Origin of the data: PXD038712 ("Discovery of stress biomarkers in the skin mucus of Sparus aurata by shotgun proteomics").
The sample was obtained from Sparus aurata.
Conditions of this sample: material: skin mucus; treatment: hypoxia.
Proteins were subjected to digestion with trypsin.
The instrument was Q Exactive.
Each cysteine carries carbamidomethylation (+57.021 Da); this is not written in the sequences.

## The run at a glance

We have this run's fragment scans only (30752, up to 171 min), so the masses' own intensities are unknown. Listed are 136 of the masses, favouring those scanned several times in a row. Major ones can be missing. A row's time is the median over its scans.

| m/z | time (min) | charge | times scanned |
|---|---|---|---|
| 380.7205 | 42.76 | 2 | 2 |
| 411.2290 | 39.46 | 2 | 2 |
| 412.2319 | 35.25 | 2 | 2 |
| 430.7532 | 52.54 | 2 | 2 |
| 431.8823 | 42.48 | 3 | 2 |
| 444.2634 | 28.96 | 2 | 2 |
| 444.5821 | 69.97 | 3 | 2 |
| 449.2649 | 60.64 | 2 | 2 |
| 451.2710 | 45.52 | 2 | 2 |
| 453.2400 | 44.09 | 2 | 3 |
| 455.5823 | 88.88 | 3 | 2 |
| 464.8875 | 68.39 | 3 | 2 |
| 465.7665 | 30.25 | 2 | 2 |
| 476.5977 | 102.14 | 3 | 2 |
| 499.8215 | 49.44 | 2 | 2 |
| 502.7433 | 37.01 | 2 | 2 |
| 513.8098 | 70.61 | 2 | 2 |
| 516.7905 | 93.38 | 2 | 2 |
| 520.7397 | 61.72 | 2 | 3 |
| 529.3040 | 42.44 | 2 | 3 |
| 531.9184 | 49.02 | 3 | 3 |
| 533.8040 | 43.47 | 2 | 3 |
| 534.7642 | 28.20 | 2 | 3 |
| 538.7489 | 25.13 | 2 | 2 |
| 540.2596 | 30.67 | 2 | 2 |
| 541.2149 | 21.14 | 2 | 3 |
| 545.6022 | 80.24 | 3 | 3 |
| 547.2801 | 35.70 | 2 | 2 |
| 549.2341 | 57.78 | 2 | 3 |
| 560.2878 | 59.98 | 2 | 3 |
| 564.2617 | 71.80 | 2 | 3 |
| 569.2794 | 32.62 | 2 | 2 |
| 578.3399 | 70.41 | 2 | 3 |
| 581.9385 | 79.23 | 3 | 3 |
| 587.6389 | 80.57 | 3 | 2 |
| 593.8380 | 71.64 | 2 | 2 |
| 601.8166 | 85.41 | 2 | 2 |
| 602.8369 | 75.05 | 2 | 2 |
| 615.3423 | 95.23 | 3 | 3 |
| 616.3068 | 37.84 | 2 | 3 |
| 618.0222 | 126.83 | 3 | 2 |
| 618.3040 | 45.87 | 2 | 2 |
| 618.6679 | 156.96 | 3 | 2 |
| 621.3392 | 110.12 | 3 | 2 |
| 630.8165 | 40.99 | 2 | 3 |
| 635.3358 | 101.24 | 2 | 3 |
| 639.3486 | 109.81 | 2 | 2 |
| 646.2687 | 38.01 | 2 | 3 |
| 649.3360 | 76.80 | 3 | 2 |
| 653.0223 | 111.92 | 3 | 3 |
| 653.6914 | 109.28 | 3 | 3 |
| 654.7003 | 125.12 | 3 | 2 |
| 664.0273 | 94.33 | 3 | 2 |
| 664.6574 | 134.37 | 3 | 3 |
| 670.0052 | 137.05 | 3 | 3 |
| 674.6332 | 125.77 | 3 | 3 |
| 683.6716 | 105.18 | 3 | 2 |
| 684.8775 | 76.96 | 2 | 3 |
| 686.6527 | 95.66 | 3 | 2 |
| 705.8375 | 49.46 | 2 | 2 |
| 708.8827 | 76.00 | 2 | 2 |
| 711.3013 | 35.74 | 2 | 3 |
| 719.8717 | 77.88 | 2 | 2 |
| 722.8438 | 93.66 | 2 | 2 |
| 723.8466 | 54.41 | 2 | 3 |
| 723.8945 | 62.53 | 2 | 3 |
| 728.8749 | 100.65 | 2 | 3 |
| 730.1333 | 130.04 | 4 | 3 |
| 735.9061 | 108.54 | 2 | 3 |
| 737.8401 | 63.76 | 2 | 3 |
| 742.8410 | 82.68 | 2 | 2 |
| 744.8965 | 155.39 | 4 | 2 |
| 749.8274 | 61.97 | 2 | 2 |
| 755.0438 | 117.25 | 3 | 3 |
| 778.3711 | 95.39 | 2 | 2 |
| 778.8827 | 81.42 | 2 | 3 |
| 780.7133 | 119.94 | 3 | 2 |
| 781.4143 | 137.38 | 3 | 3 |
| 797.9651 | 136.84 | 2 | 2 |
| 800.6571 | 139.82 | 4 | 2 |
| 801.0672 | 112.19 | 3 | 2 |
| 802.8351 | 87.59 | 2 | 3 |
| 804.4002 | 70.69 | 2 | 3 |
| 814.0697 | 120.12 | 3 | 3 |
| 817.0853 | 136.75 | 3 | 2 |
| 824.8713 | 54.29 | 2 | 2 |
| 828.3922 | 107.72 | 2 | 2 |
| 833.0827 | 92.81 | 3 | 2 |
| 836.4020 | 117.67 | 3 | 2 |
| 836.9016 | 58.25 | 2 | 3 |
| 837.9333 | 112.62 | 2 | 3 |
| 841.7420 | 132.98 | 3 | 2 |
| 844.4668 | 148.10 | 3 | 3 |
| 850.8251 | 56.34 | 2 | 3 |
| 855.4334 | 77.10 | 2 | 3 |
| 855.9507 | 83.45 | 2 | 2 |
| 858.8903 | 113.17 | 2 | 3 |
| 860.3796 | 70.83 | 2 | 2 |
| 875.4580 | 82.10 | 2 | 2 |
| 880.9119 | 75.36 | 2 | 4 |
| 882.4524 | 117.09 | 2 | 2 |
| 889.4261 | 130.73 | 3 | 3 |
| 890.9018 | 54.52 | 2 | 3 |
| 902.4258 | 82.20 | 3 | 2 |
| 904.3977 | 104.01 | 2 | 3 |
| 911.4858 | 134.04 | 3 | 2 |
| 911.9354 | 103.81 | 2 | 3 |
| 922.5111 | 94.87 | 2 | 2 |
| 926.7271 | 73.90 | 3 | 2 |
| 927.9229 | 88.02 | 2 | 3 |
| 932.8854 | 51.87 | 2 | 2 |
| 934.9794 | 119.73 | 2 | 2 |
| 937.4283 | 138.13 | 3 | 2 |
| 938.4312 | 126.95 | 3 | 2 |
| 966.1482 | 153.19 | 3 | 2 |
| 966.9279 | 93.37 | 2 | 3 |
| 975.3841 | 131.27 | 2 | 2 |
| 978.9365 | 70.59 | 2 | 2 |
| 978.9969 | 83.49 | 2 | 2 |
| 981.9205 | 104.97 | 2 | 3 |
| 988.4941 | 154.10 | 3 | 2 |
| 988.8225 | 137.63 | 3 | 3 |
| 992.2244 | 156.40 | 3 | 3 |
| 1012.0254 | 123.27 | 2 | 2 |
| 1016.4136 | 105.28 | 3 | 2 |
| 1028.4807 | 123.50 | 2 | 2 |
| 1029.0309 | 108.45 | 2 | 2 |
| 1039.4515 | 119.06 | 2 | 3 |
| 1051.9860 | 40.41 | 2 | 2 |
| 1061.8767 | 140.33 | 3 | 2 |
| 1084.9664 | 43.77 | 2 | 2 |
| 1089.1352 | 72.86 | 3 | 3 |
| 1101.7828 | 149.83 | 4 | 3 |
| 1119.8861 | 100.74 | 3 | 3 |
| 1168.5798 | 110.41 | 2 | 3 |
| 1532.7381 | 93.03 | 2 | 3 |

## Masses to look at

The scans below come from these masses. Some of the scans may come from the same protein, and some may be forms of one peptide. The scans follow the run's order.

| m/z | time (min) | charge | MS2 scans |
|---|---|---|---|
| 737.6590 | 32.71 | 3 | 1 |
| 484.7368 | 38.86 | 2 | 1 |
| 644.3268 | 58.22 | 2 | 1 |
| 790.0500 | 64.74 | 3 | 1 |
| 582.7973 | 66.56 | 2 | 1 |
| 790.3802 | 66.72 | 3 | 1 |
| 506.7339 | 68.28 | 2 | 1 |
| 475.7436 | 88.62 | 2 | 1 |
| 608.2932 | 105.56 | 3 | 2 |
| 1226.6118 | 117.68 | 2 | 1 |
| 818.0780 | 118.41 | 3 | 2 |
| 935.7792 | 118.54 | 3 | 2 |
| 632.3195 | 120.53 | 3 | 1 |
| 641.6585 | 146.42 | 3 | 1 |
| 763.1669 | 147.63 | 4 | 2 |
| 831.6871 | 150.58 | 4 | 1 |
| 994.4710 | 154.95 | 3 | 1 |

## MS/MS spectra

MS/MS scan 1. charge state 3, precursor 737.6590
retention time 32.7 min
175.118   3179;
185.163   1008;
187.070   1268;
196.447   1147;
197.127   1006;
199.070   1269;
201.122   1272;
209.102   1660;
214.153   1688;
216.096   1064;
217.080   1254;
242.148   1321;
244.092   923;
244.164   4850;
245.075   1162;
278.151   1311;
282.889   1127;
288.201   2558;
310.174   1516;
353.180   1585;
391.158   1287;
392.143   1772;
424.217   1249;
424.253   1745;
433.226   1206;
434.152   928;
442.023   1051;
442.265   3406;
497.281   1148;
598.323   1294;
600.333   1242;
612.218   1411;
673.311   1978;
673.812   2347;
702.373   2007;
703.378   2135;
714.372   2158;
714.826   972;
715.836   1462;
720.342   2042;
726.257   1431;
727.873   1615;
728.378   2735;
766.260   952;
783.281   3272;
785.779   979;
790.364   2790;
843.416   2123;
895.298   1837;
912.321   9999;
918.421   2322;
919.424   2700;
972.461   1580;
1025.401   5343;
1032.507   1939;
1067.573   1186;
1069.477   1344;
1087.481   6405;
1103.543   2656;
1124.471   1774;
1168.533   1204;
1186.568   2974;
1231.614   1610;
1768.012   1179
Peaks accounted for: {"187.07": "internal GE", "209.10": "b(2)", "216.10": "internal EN-CO", "217.08": "internal DE-CO", "244.09": "internal EN", "244.16": "y(2)", "245.08": "internal DE", "392.14": "b(7)++", "424.25": "y(4)-H2O", "442.27": "y(4)", "600.33": "y(6)", "612.22": "b(5)", "714.37": "y(7)", "726.26": "b(6)", "766.26": "b(7)-NH3", "783.28": "b(7)", "843.42": "y(8)", "895.30": "b(8)-NH3", "912.32": "b(8)", "972.46": "y(9)", "1025.40": "b(9)", "1069.48": "y(10)-H2O", "1087.48": "y(10)", "1124.47": "b(10)", "1168.53": "y(11)-H2O"}
Candidate peptides:
1. HAENCNGEIVDEENGTPTPK, very high

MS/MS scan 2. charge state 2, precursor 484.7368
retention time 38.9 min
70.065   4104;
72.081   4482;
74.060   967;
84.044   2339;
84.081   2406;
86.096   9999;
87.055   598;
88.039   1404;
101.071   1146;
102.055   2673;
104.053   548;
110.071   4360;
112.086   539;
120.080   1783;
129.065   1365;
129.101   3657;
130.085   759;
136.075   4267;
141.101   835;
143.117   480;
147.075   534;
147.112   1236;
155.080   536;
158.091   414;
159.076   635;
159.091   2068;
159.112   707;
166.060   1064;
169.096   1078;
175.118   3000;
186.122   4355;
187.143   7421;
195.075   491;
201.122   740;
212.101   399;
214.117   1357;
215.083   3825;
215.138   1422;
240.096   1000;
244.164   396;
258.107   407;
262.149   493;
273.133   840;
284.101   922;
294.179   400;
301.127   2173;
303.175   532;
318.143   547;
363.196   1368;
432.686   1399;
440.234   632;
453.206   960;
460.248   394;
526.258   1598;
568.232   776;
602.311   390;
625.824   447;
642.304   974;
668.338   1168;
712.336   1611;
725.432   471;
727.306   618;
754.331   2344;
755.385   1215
Peaks accounted for: {"72.08": "Imm-V", "74.06": "a(1)", "86.10": "Imm-L/I", "88.04": "Imm-D", "112.09": "Imm-R-NH3", "136.08": "Imm-Y", "158.09": "y(1)-NH3", "175.12": "y(1)", "187.14": "a(2)", "215.14": "b(2)", "453.21": "y(3)", "568.23": "y(4)", "754.33": "y(6)"}
Candidate peptides:
1. TLSVDYDR, high

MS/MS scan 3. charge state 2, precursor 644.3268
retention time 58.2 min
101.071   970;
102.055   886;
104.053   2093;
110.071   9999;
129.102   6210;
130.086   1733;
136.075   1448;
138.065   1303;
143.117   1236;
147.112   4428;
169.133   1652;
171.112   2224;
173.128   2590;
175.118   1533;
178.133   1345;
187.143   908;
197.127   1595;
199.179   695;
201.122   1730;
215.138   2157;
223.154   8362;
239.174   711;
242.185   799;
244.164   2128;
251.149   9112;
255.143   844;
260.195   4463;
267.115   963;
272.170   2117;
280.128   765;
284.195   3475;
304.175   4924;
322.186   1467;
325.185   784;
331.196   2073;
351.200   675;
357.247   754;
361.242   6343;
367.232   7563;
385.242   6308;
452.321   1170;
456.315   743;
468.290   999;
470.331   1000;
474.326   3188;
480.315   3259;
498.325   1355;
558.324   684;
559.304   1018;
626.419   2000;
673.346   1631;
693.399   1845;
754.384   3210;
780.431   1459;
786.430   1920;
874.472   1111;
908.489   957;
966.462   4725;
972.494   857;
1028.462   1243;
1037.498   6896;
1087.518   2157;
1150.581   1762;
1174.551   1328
Peaks accounted for: {"110.07": "Imm-H", "136.08": "Imm-Y", "175.12": "y(1)", "223.15": "a(2)", "251.15": "b(2)", "255.14": "y(2)-NH3", "272.17": "y(2)", "304.18": "b(3)-H2O", "322.19": "b(3)", "754.38": "y(6)", "966.46": "y(8)", "1037.50": "y(9)", "1150.58": "y(10)"}
Candidate peptides:
1. HLAPDGYYVPR, very high

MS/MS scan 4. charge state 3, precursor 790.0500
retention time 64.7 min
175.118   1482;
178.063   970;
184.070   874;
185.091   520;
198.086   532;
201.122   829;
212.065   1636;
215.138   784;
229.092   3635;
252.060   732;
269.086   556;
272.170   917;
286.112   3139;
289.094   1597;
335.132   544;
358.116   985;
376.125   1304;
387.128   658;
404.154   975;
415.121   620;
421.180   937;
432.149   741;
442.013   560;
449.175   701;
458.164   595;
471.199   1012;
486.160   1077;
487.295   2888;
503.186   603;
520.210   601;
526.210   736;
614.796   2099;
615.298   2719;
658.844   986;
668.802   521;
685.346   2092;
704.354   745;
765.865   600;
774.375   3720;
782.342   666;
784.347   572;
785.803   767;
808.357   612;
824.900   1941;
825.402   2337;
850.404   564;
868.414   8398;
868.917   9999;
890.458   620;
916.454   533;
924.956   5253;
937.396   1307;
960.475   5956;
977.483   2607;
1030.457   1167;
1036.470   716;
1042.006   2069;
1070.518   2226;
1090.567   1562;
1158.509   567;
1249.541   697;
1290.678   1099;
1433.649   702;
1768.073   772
Peaks accounted for: {"175.12": "y(1)", "201.12": "internal IS", "212.07": "b(2)-NH3", "229.09": "b(2)", "269.09": "b(3)-NH3", "286.11": "b(3)", "335.13": "internal NGY", "421.18": "a(4)", "432.15": "b(4)-NH3", "449.18": "b(4)", "487.30": "y(5)", "503.19": "b(5)-NH3", "520.21": "b(5)", "765.87": "y(14)-NH3++", "774.38": "y(14)++", "824.90": "y(15)++", "825.40": "y(15)++ isotope", "868.41": "y(16)++", "868.92": "y(16)++ isotope", "924.96": "y(17)++", "960.48": "y(18)++", "1042.01": "y(19)++", "1070.52": "y(20)++"}
Candidate peptides:
1. NNGYAISTPTNEQYRGDGIAAR, high

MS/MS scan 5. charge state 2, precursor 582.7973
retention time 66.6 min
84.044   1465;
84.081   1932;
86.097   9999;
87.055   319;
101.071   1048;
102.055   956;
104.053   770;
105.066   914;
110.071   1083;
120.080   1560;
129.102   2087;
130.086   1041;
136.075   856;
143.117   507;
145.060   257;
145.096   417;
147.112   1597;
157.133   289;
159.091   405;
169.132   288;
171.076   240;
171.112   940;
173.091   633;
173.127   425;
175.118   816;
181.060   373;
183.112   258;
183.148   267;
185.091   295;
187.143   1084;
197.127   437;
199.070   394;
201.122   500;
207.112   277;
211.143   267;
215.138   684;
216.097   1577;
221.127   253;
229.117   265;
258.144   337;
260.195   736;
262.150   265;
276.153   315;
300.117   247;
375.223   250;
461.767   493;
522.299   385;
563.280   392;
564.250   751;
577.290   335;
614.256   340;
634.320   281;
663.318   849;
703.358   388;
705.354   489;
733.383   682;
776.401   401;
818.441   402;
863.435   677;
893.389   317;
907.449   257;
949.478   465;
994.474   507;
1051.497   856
Peaks accounted for: {"84.08": "Imm-K-NH3", "86.10": "Imm-L/I", "87.06": "Imm-N", "120.08": "Imm-F", "129.10": "y(1)-H2O", "130.09": "y(1)-NH3", "143.12": "a(2)", "147.11": "y(1)", "171.11": "b(2)", "258.14": "b(3)", "260.20": "y(2)", "375.22": "y(3)", "703.36": "y(6)", "907.45": "y(8)", "994.47": "y(9)", "1051.50": "y(10)"}
Candidate peptides:
1. IGSGFDNVDIK, very high

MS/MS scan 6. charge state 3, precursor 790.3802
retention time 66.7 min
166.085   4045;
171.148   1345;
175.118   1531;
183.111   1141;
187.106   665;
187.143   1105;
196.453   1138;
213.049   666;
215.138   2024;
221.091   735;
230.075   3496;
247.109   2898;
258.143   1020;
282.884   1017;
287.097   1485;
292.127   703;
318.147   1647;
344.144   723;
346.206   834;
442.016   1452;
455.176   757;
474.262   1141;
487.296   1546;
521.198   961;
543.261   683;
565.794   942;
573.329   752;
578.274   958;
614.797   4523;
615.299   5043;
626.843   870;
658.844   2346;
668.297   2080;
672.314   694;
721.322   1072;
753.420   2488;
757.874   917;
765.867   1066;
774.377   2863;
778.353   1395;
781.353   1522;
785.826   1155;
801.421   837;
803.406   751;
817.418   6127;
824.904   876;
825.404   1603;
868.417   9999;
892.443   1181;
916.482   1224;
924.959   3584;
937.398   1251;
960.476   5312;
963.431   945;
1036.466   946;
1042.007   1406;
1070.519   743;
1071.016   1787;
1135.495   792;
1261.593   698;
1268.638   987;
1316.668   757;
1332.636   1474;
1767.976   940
Relative to scan 4, this peptide measures about 0.99 Da heavier. Shared peaks include scan 4's y(5), y(14)++, y(15)++, y(16)++, y(17)++, y(18)++, y(19)++ and y(20)++. Shifted by that mass: that scan's b(2) to 230.08, b(3) to 287.10, b(5) to 521.20.
Peaks accounted for: {"175.12": "y(1)", "213.05": "b(2)-NH3", "230.08": "b(2)", "287.10": "b(3)", "292.13": "internal GYA", "487.30": "y(5)", "521.20": "b(5)", "765.87": "y(14)-NH3++", "774.38": "y(14)++", "824.90": "y(15)++", "825.40": "y(15)++ isotope", "868.42": "y(16)++", "924.96": "y(17)++", "960.48": "y(18)++", "1042.01": "y(19)++", "1070.52": "y(20)++", "1071.02": "y(20)++ isotope"}
Candidate peptides:
1. NN(deam)GYAISTPTNEQYRGDGIAAR, moderate
2. N(deam)NGYAISTPTNEQYRGDGIAAR, very low
Too few site-determining ions to place the modification firmly.

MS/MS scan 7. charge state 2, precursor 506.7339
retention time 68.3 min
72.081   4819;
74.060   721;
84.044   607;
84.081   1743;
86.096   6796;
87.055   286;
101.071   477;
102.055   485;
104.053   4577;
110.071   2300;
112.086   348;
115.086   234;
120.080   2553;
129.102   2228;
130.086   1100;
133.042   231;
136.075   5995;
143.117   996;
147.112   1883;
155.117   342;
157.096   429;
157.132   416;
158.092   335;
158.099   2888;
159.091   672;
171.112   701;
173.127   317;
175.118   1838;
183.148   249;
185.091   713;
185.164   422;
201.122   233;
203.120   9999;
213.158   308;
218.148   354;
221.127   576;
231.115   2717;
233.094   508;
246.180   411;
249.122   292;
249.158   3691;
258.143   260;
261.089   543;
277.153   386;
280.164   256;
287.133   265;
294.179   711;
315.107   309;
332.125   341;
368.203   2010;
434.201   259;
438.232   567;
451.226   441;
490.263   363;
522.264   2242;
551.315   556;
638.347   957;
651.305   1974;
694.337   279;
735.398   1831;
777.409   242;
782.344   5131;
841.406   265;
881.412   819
Peaks accounted for: {"72.08": "Imm-V", "84.04": "Imm-E-H2O", "102.06": "Imm-E", "104.05": "Imm-M", "112.09": "Imm-R-NH3", "120.08": "Imm-F", "158.09": "y(1)-NH3", "175.12": "y(1)", "203.12": "a(2)", "231.12": "b(2)", "233.09": "internal ME-CO", "261.09": "internal ME", "287.13": "y(2)-NH3", "332.13": "internal MEA", "434.20": "y(3)-NH3", "451.23": "y(3)", "522.26": "y(4)", "651.31": "y(5)", "782.34": "y(6)", "881.41": "y(7)"}
Candidate peptides:
1. MVMEAFER, very high

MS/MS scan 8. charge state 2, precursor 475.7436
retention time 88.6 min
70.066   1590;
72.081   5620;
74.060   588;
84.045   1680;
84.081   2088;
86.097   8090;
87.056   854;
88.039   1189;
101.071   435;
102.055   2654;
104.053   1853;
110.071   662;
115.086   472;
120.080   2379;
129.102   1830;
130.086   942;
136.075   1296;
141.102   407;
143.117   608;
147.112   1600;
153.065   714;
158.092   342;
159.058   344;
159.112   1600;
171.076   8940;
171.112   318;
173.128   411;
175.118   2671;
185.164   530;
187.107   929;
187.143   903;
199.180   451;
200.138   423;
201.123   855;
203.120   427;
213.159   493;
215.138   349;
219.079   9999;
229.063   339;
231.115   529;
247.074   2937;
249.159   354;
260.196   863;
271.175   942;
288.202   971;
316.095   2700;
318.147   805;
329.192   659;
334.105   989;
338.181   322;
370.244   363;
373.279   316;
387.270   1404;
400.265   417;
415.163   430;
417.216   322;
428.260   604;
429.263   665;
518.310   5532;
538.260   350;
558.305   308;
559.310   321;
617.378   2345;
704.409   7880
Peaks accounted for: {"72.08": "Imm-V", "86.10": "Imm-L/I", "88.04": "a(1)", "104.05": "Imm-M", "158.09": "y(1)-NH3", "159.11": "internal SV-CO", "175.12": "y(1)", "185.16": "internal VL-CO", "187.11": "internal SV", "203.12": "internal VM-CO", "213.16": "internal VL", "219.08": "a(2)", "229.06": "b(2)-H2O", "231.12": "internal VM", "247.07": "b(2)", "271.18": "y(2)-NH3", "288.20": "y(2)", "316.10": "b(3)-H2O", "318.15": "internal MSV", "334.11": "b(3)", "370.24": "y(3)-NH3", "387.27": "y(3)", "415.16": "b(4)-H2O", "417.22": "internal SVMV", "518.31": "y(4)", "617.38": "y(5)", "704.41": "y(6)"}
Candidate peptides:
1. DMSVMVLR, very high

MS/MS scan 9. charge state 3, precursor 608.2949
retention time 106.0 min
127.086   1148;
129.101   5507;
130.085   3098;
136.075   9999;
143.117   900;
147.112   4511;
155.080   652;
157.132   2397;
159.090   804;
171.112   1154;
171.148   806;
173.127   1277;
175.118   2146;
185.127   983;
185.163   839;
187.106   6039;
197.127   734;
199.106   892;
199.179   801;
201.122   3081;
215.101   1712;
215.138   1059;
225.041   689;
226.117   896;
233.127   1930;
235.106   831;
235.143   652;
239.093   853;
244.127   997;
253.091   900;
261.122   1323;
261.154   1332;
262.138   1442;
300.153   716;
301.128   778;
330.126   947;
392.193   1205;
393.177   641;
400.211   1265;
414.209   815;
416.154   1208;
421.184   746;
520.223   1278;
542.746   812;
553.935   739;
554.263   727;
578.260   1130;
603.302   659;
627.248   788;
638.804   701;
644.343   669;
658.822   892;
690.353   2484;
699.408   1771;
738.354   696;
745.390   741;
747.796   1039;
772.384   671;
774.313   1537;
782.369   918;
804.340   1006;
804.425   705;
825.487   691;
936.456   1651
Peaks accounted for: {"129.10": "y(1)-H2O", "130.09": "y(1)-NH3", "136.08": "Imm-Y", "147.11": "y(1)", "244.13": "y(2)-NH3", "261.15": "y(2)", "301.13": "b(2)", "416.15": "b(3)", "421.18": "y(3)", "553.94": "y(14)+++", "627.25": "b(5)", "738.35": "y(6)", "774.31": "b(6)", "936.46": "y(8)"}
Candidate peptides:
1. YHDPNFIPTAFVCNK, high

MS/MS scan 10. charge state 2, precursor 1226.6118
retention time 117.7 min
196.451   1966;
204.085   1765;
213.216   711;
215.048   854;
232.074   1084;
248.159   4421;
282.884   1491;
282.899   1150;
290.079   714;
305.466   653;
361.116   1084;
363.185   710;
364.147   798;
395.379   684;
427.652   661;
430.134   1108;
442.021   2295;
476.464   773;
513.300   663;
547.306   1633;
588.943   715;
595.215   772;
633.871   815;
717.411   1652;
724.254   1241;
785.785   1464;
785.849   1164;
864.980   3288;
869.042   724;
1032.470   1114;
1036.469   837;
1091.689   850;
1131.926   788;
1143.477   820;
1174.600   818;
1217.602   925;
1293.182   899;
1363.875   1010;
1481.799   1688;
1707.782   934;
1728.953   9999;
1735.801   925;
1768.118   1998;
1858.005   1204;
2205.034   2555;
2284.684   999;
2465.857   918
Peaks accounted for: {"232.07": "b(2)", "248.16": "y(2)", "290.08": "internal CE", "361.12": "b(3)", "363.19": "y(3)", "364.15": "internal ESF", "430.13": "b(4)-H2O", "547.31": "y(5)", "595.22": "b(5)", "717.41": "y(7)", "724.25": "b(6)", "864.98": "y(16)++", "1217.60": "p-H2O++", "1728.95": "y(16)", "1735.80": "b(15)", "1858.01": "y(17)", "2205.03": "b(20)"}
Candidate peptides:
1. ACESFEPGSIQYRPIGIALDTK, high

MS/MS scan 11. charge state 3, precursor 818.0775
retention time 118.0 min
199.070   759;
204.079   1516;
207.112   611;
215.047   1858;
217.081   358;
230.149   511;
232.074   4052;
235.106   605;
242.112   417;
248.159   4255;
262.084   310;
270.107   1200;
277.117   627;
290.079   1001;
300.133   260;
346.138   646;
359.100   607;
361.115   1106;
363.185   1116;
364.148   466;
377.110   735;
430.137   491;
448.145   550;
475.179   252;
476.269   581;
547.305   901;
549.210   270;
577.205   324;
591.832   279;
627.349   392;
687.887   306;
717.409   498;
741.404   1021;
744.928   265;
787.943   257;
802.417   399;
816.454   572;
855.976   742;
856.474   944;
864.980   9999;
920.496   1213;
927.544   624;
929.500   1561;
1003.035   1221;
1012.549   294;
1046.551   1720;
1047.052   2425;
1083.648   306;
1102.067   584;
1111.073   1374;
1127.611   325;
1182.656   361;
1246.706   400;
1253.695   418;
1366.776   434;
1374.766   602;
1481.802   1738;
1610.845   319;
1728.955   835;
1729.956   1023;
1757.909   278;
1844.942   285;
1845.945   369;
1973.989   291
Same neutral mass as scan 10, at another charge and at about the same time. Recurring here: that scan's b(2), b(3), y(2), y(3), y(5), y(7), y(16) and y(16)++.
Peaks accounted for: {"199.07": "internal ES-H2O", "204.08": "a(2)", "207.11": "internal SF-CO", "217.08": "internal ES", "230.15": "y(2)-H2O", "232.07": "b(2)", "235.11": "internal SF", "242.11": "internal PGS", "248.16": "y(2)", "262.08": "internal CE-CO", "277.12": "internal FE", "290.08": "internal CE", "346.14": "internal ESF-H2O", "359.10": "internal CES-H2O", "361.12": "b(3)", "363.19": "y(3)", "364.15": "internal ESF", "377.11": "internal CES", "430.14": "b(4)-H2O", "448.15": "b(4)", "476.27": "y(4)", "547.31": "y(5)", "577.21": "b(5)-H2O", "687.89": "y(12)++", "717.41": "y(7)", "787.94": "y(14)++", "816.45": "y(15)++", "855.98": "y(16)-H2O++", "856.47": "y(16)-NH3++", "864.98": "y(16)++", "920.50": "y(17)-H2O++", "927.54": "y(9)", "929.50": "y(17)++", "1003.04": "y(18)++", "1046.55": "y(19)++", "1047.05": "y(19)++ isotope", "1083.65": "y(10)", "1102.07": "y(20)-H2O++", "1111.07": "y(20)++", "1246.71": "y(11)", "1374.77": "y(12)", "1728.96": "y(16)", "1729.96": "y(16) isotope"}
Candidate peptides:
1. ACESFEPGSIQYRPIGIALDTK, very high

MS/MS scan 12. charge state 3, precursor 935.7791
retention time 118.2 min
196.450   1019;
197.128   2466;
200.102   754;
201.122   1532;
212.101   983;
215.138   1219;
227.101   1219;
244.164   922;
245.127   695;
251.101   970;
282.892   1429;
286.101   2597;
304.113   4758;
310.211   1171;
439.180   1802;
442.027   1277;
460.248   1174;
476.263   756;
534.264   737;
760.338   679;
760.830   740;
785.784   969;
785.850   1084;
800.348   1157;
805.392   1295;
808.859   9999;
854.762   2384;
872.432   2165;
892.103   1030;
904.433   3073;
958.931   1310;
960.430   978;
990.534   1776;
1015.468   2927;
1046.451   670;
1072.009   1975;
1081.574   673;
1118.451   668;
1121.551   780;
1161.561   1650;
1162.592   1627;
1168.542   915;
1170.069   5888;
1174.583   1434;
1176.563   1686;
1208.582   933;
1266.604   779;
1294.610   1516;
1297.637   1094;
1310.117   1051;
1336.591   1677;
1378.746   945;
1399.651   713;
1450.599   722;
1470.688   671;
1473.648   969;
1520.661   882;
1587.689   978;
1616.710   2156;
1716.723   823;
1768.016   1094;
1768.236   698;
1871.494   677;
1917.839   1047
Peaks accounted for: {"286.10": "b(3)-H2O", "304.11": "b(3)", "310.21": "internal PVI", "476.26": "y(4)", "958.93": "y(16)++", "1015.47": "y(17)++", "1072.01": "y(18)++", "1121.55": "y(19)++", "1161.56": "y(20)-NH3++", "1170.07": "y(20)++", "1176.56": "y(10)", "1336.59": "y(11)", "1473.65": "y(12)", "1587.69": "y(13)", "1716.72": "y(14)"}
Candidate peptides:
1. TSDYPVILSLENHCSVEQQEVMAR, very high

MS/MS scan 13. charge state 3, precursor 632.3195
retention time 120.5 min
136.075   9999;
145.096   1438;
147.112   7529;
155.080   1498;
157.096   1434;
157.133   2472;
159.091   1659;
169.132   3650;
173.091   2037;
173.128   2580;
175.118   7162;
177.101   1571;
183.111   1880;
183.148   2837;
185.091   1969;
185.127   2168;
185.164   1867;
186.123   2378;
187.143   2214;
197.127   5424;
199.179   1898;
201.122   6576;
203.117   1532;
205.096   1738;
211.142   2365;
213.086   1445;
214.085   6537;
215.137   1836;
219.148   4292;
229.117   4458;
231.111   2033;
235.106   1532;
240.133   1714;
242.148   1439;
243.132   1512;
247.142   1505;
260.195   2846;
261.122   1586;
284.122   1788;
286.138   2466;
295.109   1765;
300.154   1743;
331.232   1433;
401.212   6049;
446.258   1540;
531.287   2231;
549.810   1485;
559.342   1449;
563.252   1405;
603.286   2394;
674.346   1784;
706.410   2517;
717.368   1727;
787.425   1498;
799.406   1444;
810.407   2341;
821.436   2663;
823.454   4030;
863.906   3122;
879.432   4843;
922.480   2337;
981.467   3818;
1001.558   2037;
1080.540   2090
Peaks accounted for: {"147.11": "y(1)", "240.13": "b(3)-NH3", "260.20": "y(2)", "799.41": "b(8)"}
Candidate peptides:
1. AGKPITCATQM(ox)LESMIK, low
2. AGKPITCATQMLESM(ox)IK, very low
Too few site-determining ions to place the modification firmly.

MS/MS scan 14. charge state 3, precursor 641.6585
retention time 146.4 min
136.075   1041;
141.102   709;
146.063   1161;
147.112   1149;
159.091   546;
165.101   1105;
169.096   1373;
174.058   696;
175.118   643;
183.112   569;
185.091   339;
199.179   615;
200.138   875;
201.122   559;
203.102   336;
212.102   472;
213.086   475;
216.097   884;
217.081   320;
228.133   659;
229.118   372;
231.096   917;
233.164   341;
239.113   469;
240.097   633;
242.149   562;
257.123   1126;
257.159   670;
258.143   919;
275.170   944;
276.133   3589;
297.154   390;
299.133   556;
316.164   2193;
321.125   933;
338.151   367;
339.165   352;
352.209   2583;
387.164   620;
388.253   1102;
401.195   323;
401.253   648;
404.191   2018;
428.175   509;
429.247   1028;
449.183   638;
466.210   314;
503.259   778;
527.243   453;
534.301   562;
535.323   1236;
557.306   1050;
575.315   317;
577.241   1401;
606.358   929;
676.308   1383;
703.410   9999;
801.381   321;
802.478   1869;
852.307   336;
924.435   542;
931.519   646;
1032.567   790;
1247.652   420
Peaks accounted for: {"141.10": "internal PA-CO", "146.06": "a(1)", "147.11": "y(1)", "169.10": "internal PA", "174.06": "b(1)", "200.14": "internal QV-CO", "201.12": "internal EV-CO", "203.10": "internal TE-CO", "213.09": "internal TE-H2O", "216.10": "internal SQ", "228.13": "internal QV", "229.12": "internal EV", "231.10": "internal TE", "242.15": "internal LQ", "257.12": "internal QQ", "257.16": "y(2)-H2O", "258.14": "y(2)-NH3", "275.17": "y(2)", "276.13": "internal FQ", "316.16": "internal PAF", "321.13": "b(2)", "352.21": "y(6)++", "388.25": "y(3)", "404.19": "internal FQQ", "429.25": "internal PAFL", "449.18": "b(3)", "503.26": "internal FQQV", "535.32": "y(4)", "557.31": "internal PAFLQ", "577.24": "b(4)", "606.36": "y(5)", "676.31": "b(5)", "703.41": "y(6)", "802.48": "y(7)", "931.52": "y(8)", "1032.57": "y(9)", "1247.65": "y(11)"}
Candidate peptides:
1. (ac)-MFQQVSQTEVPAFLQK, very high

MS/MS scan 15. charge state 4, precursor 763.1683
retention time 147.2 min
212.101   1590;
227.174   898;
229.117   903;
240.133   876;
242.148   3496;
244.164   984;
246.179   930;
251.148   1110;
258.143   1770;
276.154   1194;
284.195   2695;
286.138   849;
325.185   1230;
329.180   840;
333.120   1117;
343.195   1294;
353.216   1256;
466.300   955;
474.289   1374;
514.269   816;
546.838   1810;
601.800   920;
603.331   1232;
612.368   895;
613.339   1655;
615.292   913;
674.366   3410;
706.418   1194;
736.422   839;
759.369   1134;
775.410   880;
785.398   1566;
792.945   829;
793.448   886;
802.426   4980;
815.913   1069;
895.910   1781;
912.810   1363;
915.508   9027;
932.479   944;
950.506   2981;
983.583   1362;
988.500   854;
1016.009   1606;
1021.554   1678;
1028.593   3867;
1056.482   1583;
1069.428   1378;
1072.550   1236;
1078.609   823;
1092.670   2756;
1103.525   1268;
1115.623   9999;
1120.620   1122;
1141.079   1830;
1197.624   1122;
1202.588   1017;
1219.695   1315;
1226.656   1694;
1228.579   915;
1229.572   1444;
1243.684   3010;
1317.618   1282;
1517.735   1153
Peaks accounted for: {"227.17": "internal IL", "229.12": "internal VE", "251.15": "internal LH", "258.14": "y(2)-H2O", "276.15": "y(2)", "286.14": "internal VDA", "343.20": "internal LGTA", "353.22": "b(4)-H2O", "474.29": "y(4)", "601.80": "y(11)++", "759.37": "y(14)++", "815.91": "y(15)++", "912.81": "y(26)+++", "915.51": "b(18)-H2O++", "950.51": "y(27)+++", "988.50": "y(9)", "1016.01": "y(19)++", "1072.55": "y(20)++", "1103.53": "y(10)", "1141.08": "y(21)++", "1197.62": "y(22)++", "1202.59": "y(11)", "1317.62": "y(12)", "1517.74": "y(14)"}
Candidate peptides:
1. TVLGTAILHLTAVEISLDVDADRDGVVEK, very high
Probable second peptide in the scan: GLLQSLLQAEDIVK/2 at m/z 763.94, with y(2) 246.18, b(3) 284.20, y(5) 603.33, b(6) 612.37, y(6) 674.37, y(7) 802.43, y(9) 1028.59, y(10) 1115.62, y(11) 1243.68

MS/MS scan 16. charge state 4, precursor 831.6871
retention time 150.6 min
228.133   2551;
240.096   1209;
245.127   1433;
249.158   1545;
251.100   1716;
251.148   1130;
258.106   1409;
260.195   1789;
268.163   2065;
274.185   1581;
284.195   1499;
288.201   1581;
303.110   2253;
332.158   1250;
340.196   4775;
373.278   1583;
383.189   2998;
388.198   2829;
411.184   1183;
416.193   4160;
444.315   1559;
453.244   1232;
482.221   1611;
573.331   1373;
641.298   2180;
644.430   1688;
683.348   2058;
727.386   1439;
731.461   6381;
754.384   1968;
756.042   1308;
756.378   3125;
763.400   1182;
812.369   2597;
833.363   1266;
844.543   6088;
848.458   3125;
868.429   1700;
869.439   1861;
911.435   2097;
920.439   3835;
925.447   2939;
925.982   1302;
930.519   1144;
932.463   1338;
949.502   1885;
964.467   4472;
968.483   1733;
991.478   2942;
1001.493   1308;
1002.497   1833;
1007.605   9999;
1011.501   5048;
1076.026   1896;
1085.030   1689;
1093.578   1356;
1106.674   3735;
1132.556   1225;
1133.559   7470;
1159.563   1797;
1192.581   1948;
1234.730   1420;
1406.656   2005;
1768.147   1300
Peaks accounted for: {"228.13": "b(3)", "260.20": "y(2)", "268.16": "internal PGL", "303.11": "internal GGGM", "373.28": "y(3)", "383.19": "internal PAVD", "388.20": "a(5)", "411.18": "internal PPTD", "416.19": "b(5)", "444.32": "y(4)", "453.24": "internal PGLGQ", "482.22": "internal PPTDA", "644.43": "y(6)", "683.35": "b(8)", "731.46": "y(7)", "844.54": "y(8)", "868.43": "b(10)", "869.44": "b(10) isotope", "925.45": "b(11)", "1007.61": "y(9)", "1106.67": "y(10)", "1234.73": "y(11)", "1406.66": "b(16)"}
Candidate peptides:
1. LGGGMPGLGQGPPTDAPAVDTAEQVYISSLALLK, high

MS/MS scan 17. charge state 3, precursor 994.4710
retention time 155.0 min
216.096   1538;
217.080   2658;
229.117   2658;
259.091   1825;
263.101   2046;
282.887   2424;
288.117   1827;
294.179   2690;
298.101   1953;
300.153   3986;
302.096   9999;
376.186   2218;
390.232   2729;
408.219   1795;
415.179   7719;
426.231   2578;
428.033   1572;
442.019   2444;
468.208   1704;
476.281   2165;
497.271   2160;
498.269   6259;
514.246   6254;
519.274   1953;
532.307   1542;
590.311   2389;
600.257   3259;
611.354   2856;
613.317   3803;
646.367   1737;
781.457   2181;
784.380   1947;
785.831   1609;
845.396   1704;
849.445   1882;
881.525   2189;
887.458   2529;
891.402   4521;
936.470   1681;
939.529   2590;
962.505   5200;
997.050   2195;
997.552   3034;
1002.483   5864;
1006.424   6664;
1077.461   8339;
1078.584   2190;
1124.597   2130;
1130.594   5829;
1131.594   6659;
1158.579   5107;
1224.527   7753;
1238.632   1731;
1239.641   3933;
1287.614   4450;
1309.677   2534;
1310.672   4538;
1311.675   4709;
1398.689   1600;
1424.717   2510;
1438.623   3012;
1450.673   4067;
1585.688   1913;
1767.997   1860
Peaks accounted for: {"300.15": "internal ADL", "302.10": "b(3)", "376.19": "internal LFD", "390.23": "y(4)", "415.18": "b(4)", "514.25": "b(5)", "519.27": "y(5)", "590.31": "y(6)", "613.32": "b(6)", "784.38": "b(8)", "891.40": "y(9)", "1006.42": "y(10)", "1077.46": "y(11)", "1224.53": "y(12)", "1438.62": "y(14)", "1585.69": "y(15)"}
Candidate peptides:
1. DADLVVNGEALDALFDVFADGDEAETAAK, very high
Probable second peptide in the scan: TLSSSTQASIEIDSLYEGVDFYTSITR/3 at m/z 995.15, with y(4) 476.28, y(7) 887.46, y(8) 1002.48, y(11) 1287.61, y(12) 1450.67

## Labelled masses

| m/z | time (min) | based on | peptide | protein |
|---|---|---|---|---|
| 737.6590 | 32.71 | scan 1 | HAENCNGEIVDEENGTPTPK | CTCF |
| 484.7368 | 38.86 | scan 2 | TLSVDYDR | a variant or close relative of PADI1 |
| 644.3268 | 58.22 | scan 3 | HLAPDGYYVPR | agr1 |
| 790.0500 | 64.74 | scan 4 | NNGYAISTPTNEQYRGDGIAAR | BCKDHA |
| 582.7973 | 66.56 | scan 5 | IGSGFDNVDIK | ctbp1 |
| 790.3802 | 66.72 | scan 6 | NN(deam)GYAISTPTNEQYRGDGIAAR (site uncertain) | BCKDHA |
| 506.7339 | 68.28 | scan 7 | MVMEAFER | BCKDHA |
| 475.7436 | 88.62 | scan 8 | DMSVMVLR | PADI1 |
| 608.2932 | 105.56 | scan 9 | YHDPNFIPTAFVCNK | CTCF |
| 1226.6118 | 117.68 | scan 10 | ACESFEPGSIQYRPIGIALDTK | PKM |
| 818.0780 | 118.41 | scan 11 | ACESFEPGSIQYRPIGIALDTK | PKM |
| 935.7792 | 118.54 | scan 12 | TSDYPVILSLENHCSVEQQEVMAR | PLCD1 |
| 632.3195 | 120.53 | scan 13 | AGKPITCATQM(ox)LESMIK (only a guess) | PKM, if the peptide is right |
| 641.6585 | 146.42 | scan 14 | (ac)-MFQQVSQTEVPAFLQK | PADI1 |
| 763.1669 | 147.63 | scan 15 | TVLGTAILHLTAVEISLDVDADRDGVVEK | PADI1 |
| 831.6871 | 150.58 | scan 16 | LGGGMPGLGQGPPTDAPAVDTAEQVYISSLALLK | PSMD14 |
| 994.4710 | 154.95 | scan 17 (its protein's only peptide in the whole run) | DADLVVNGEALDALFDVFADGDEAETAAK | HEATR3 (rests on one peptide) |

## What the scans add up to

- Scans 1 and 9: 2 peptides of Transcriptional repressor CTCF (CTCF, A0A671YNQ7). These scans cover residues 550-564 and 578-597 of its 762 residues.
- Scans 2, 8, 14 and 15: 4 peptides of protein-arginine deiminase (PADI1, A0A671YIK1) or of its close relatives.
- Scans 4, 6 and 7: 2 peptides of 2-oxoisovalerate dehydrogenase subunit alpha (BCKDHA, A0A671XLX9). These scans cover residues 267-288 and 390-397 of its 446 residues.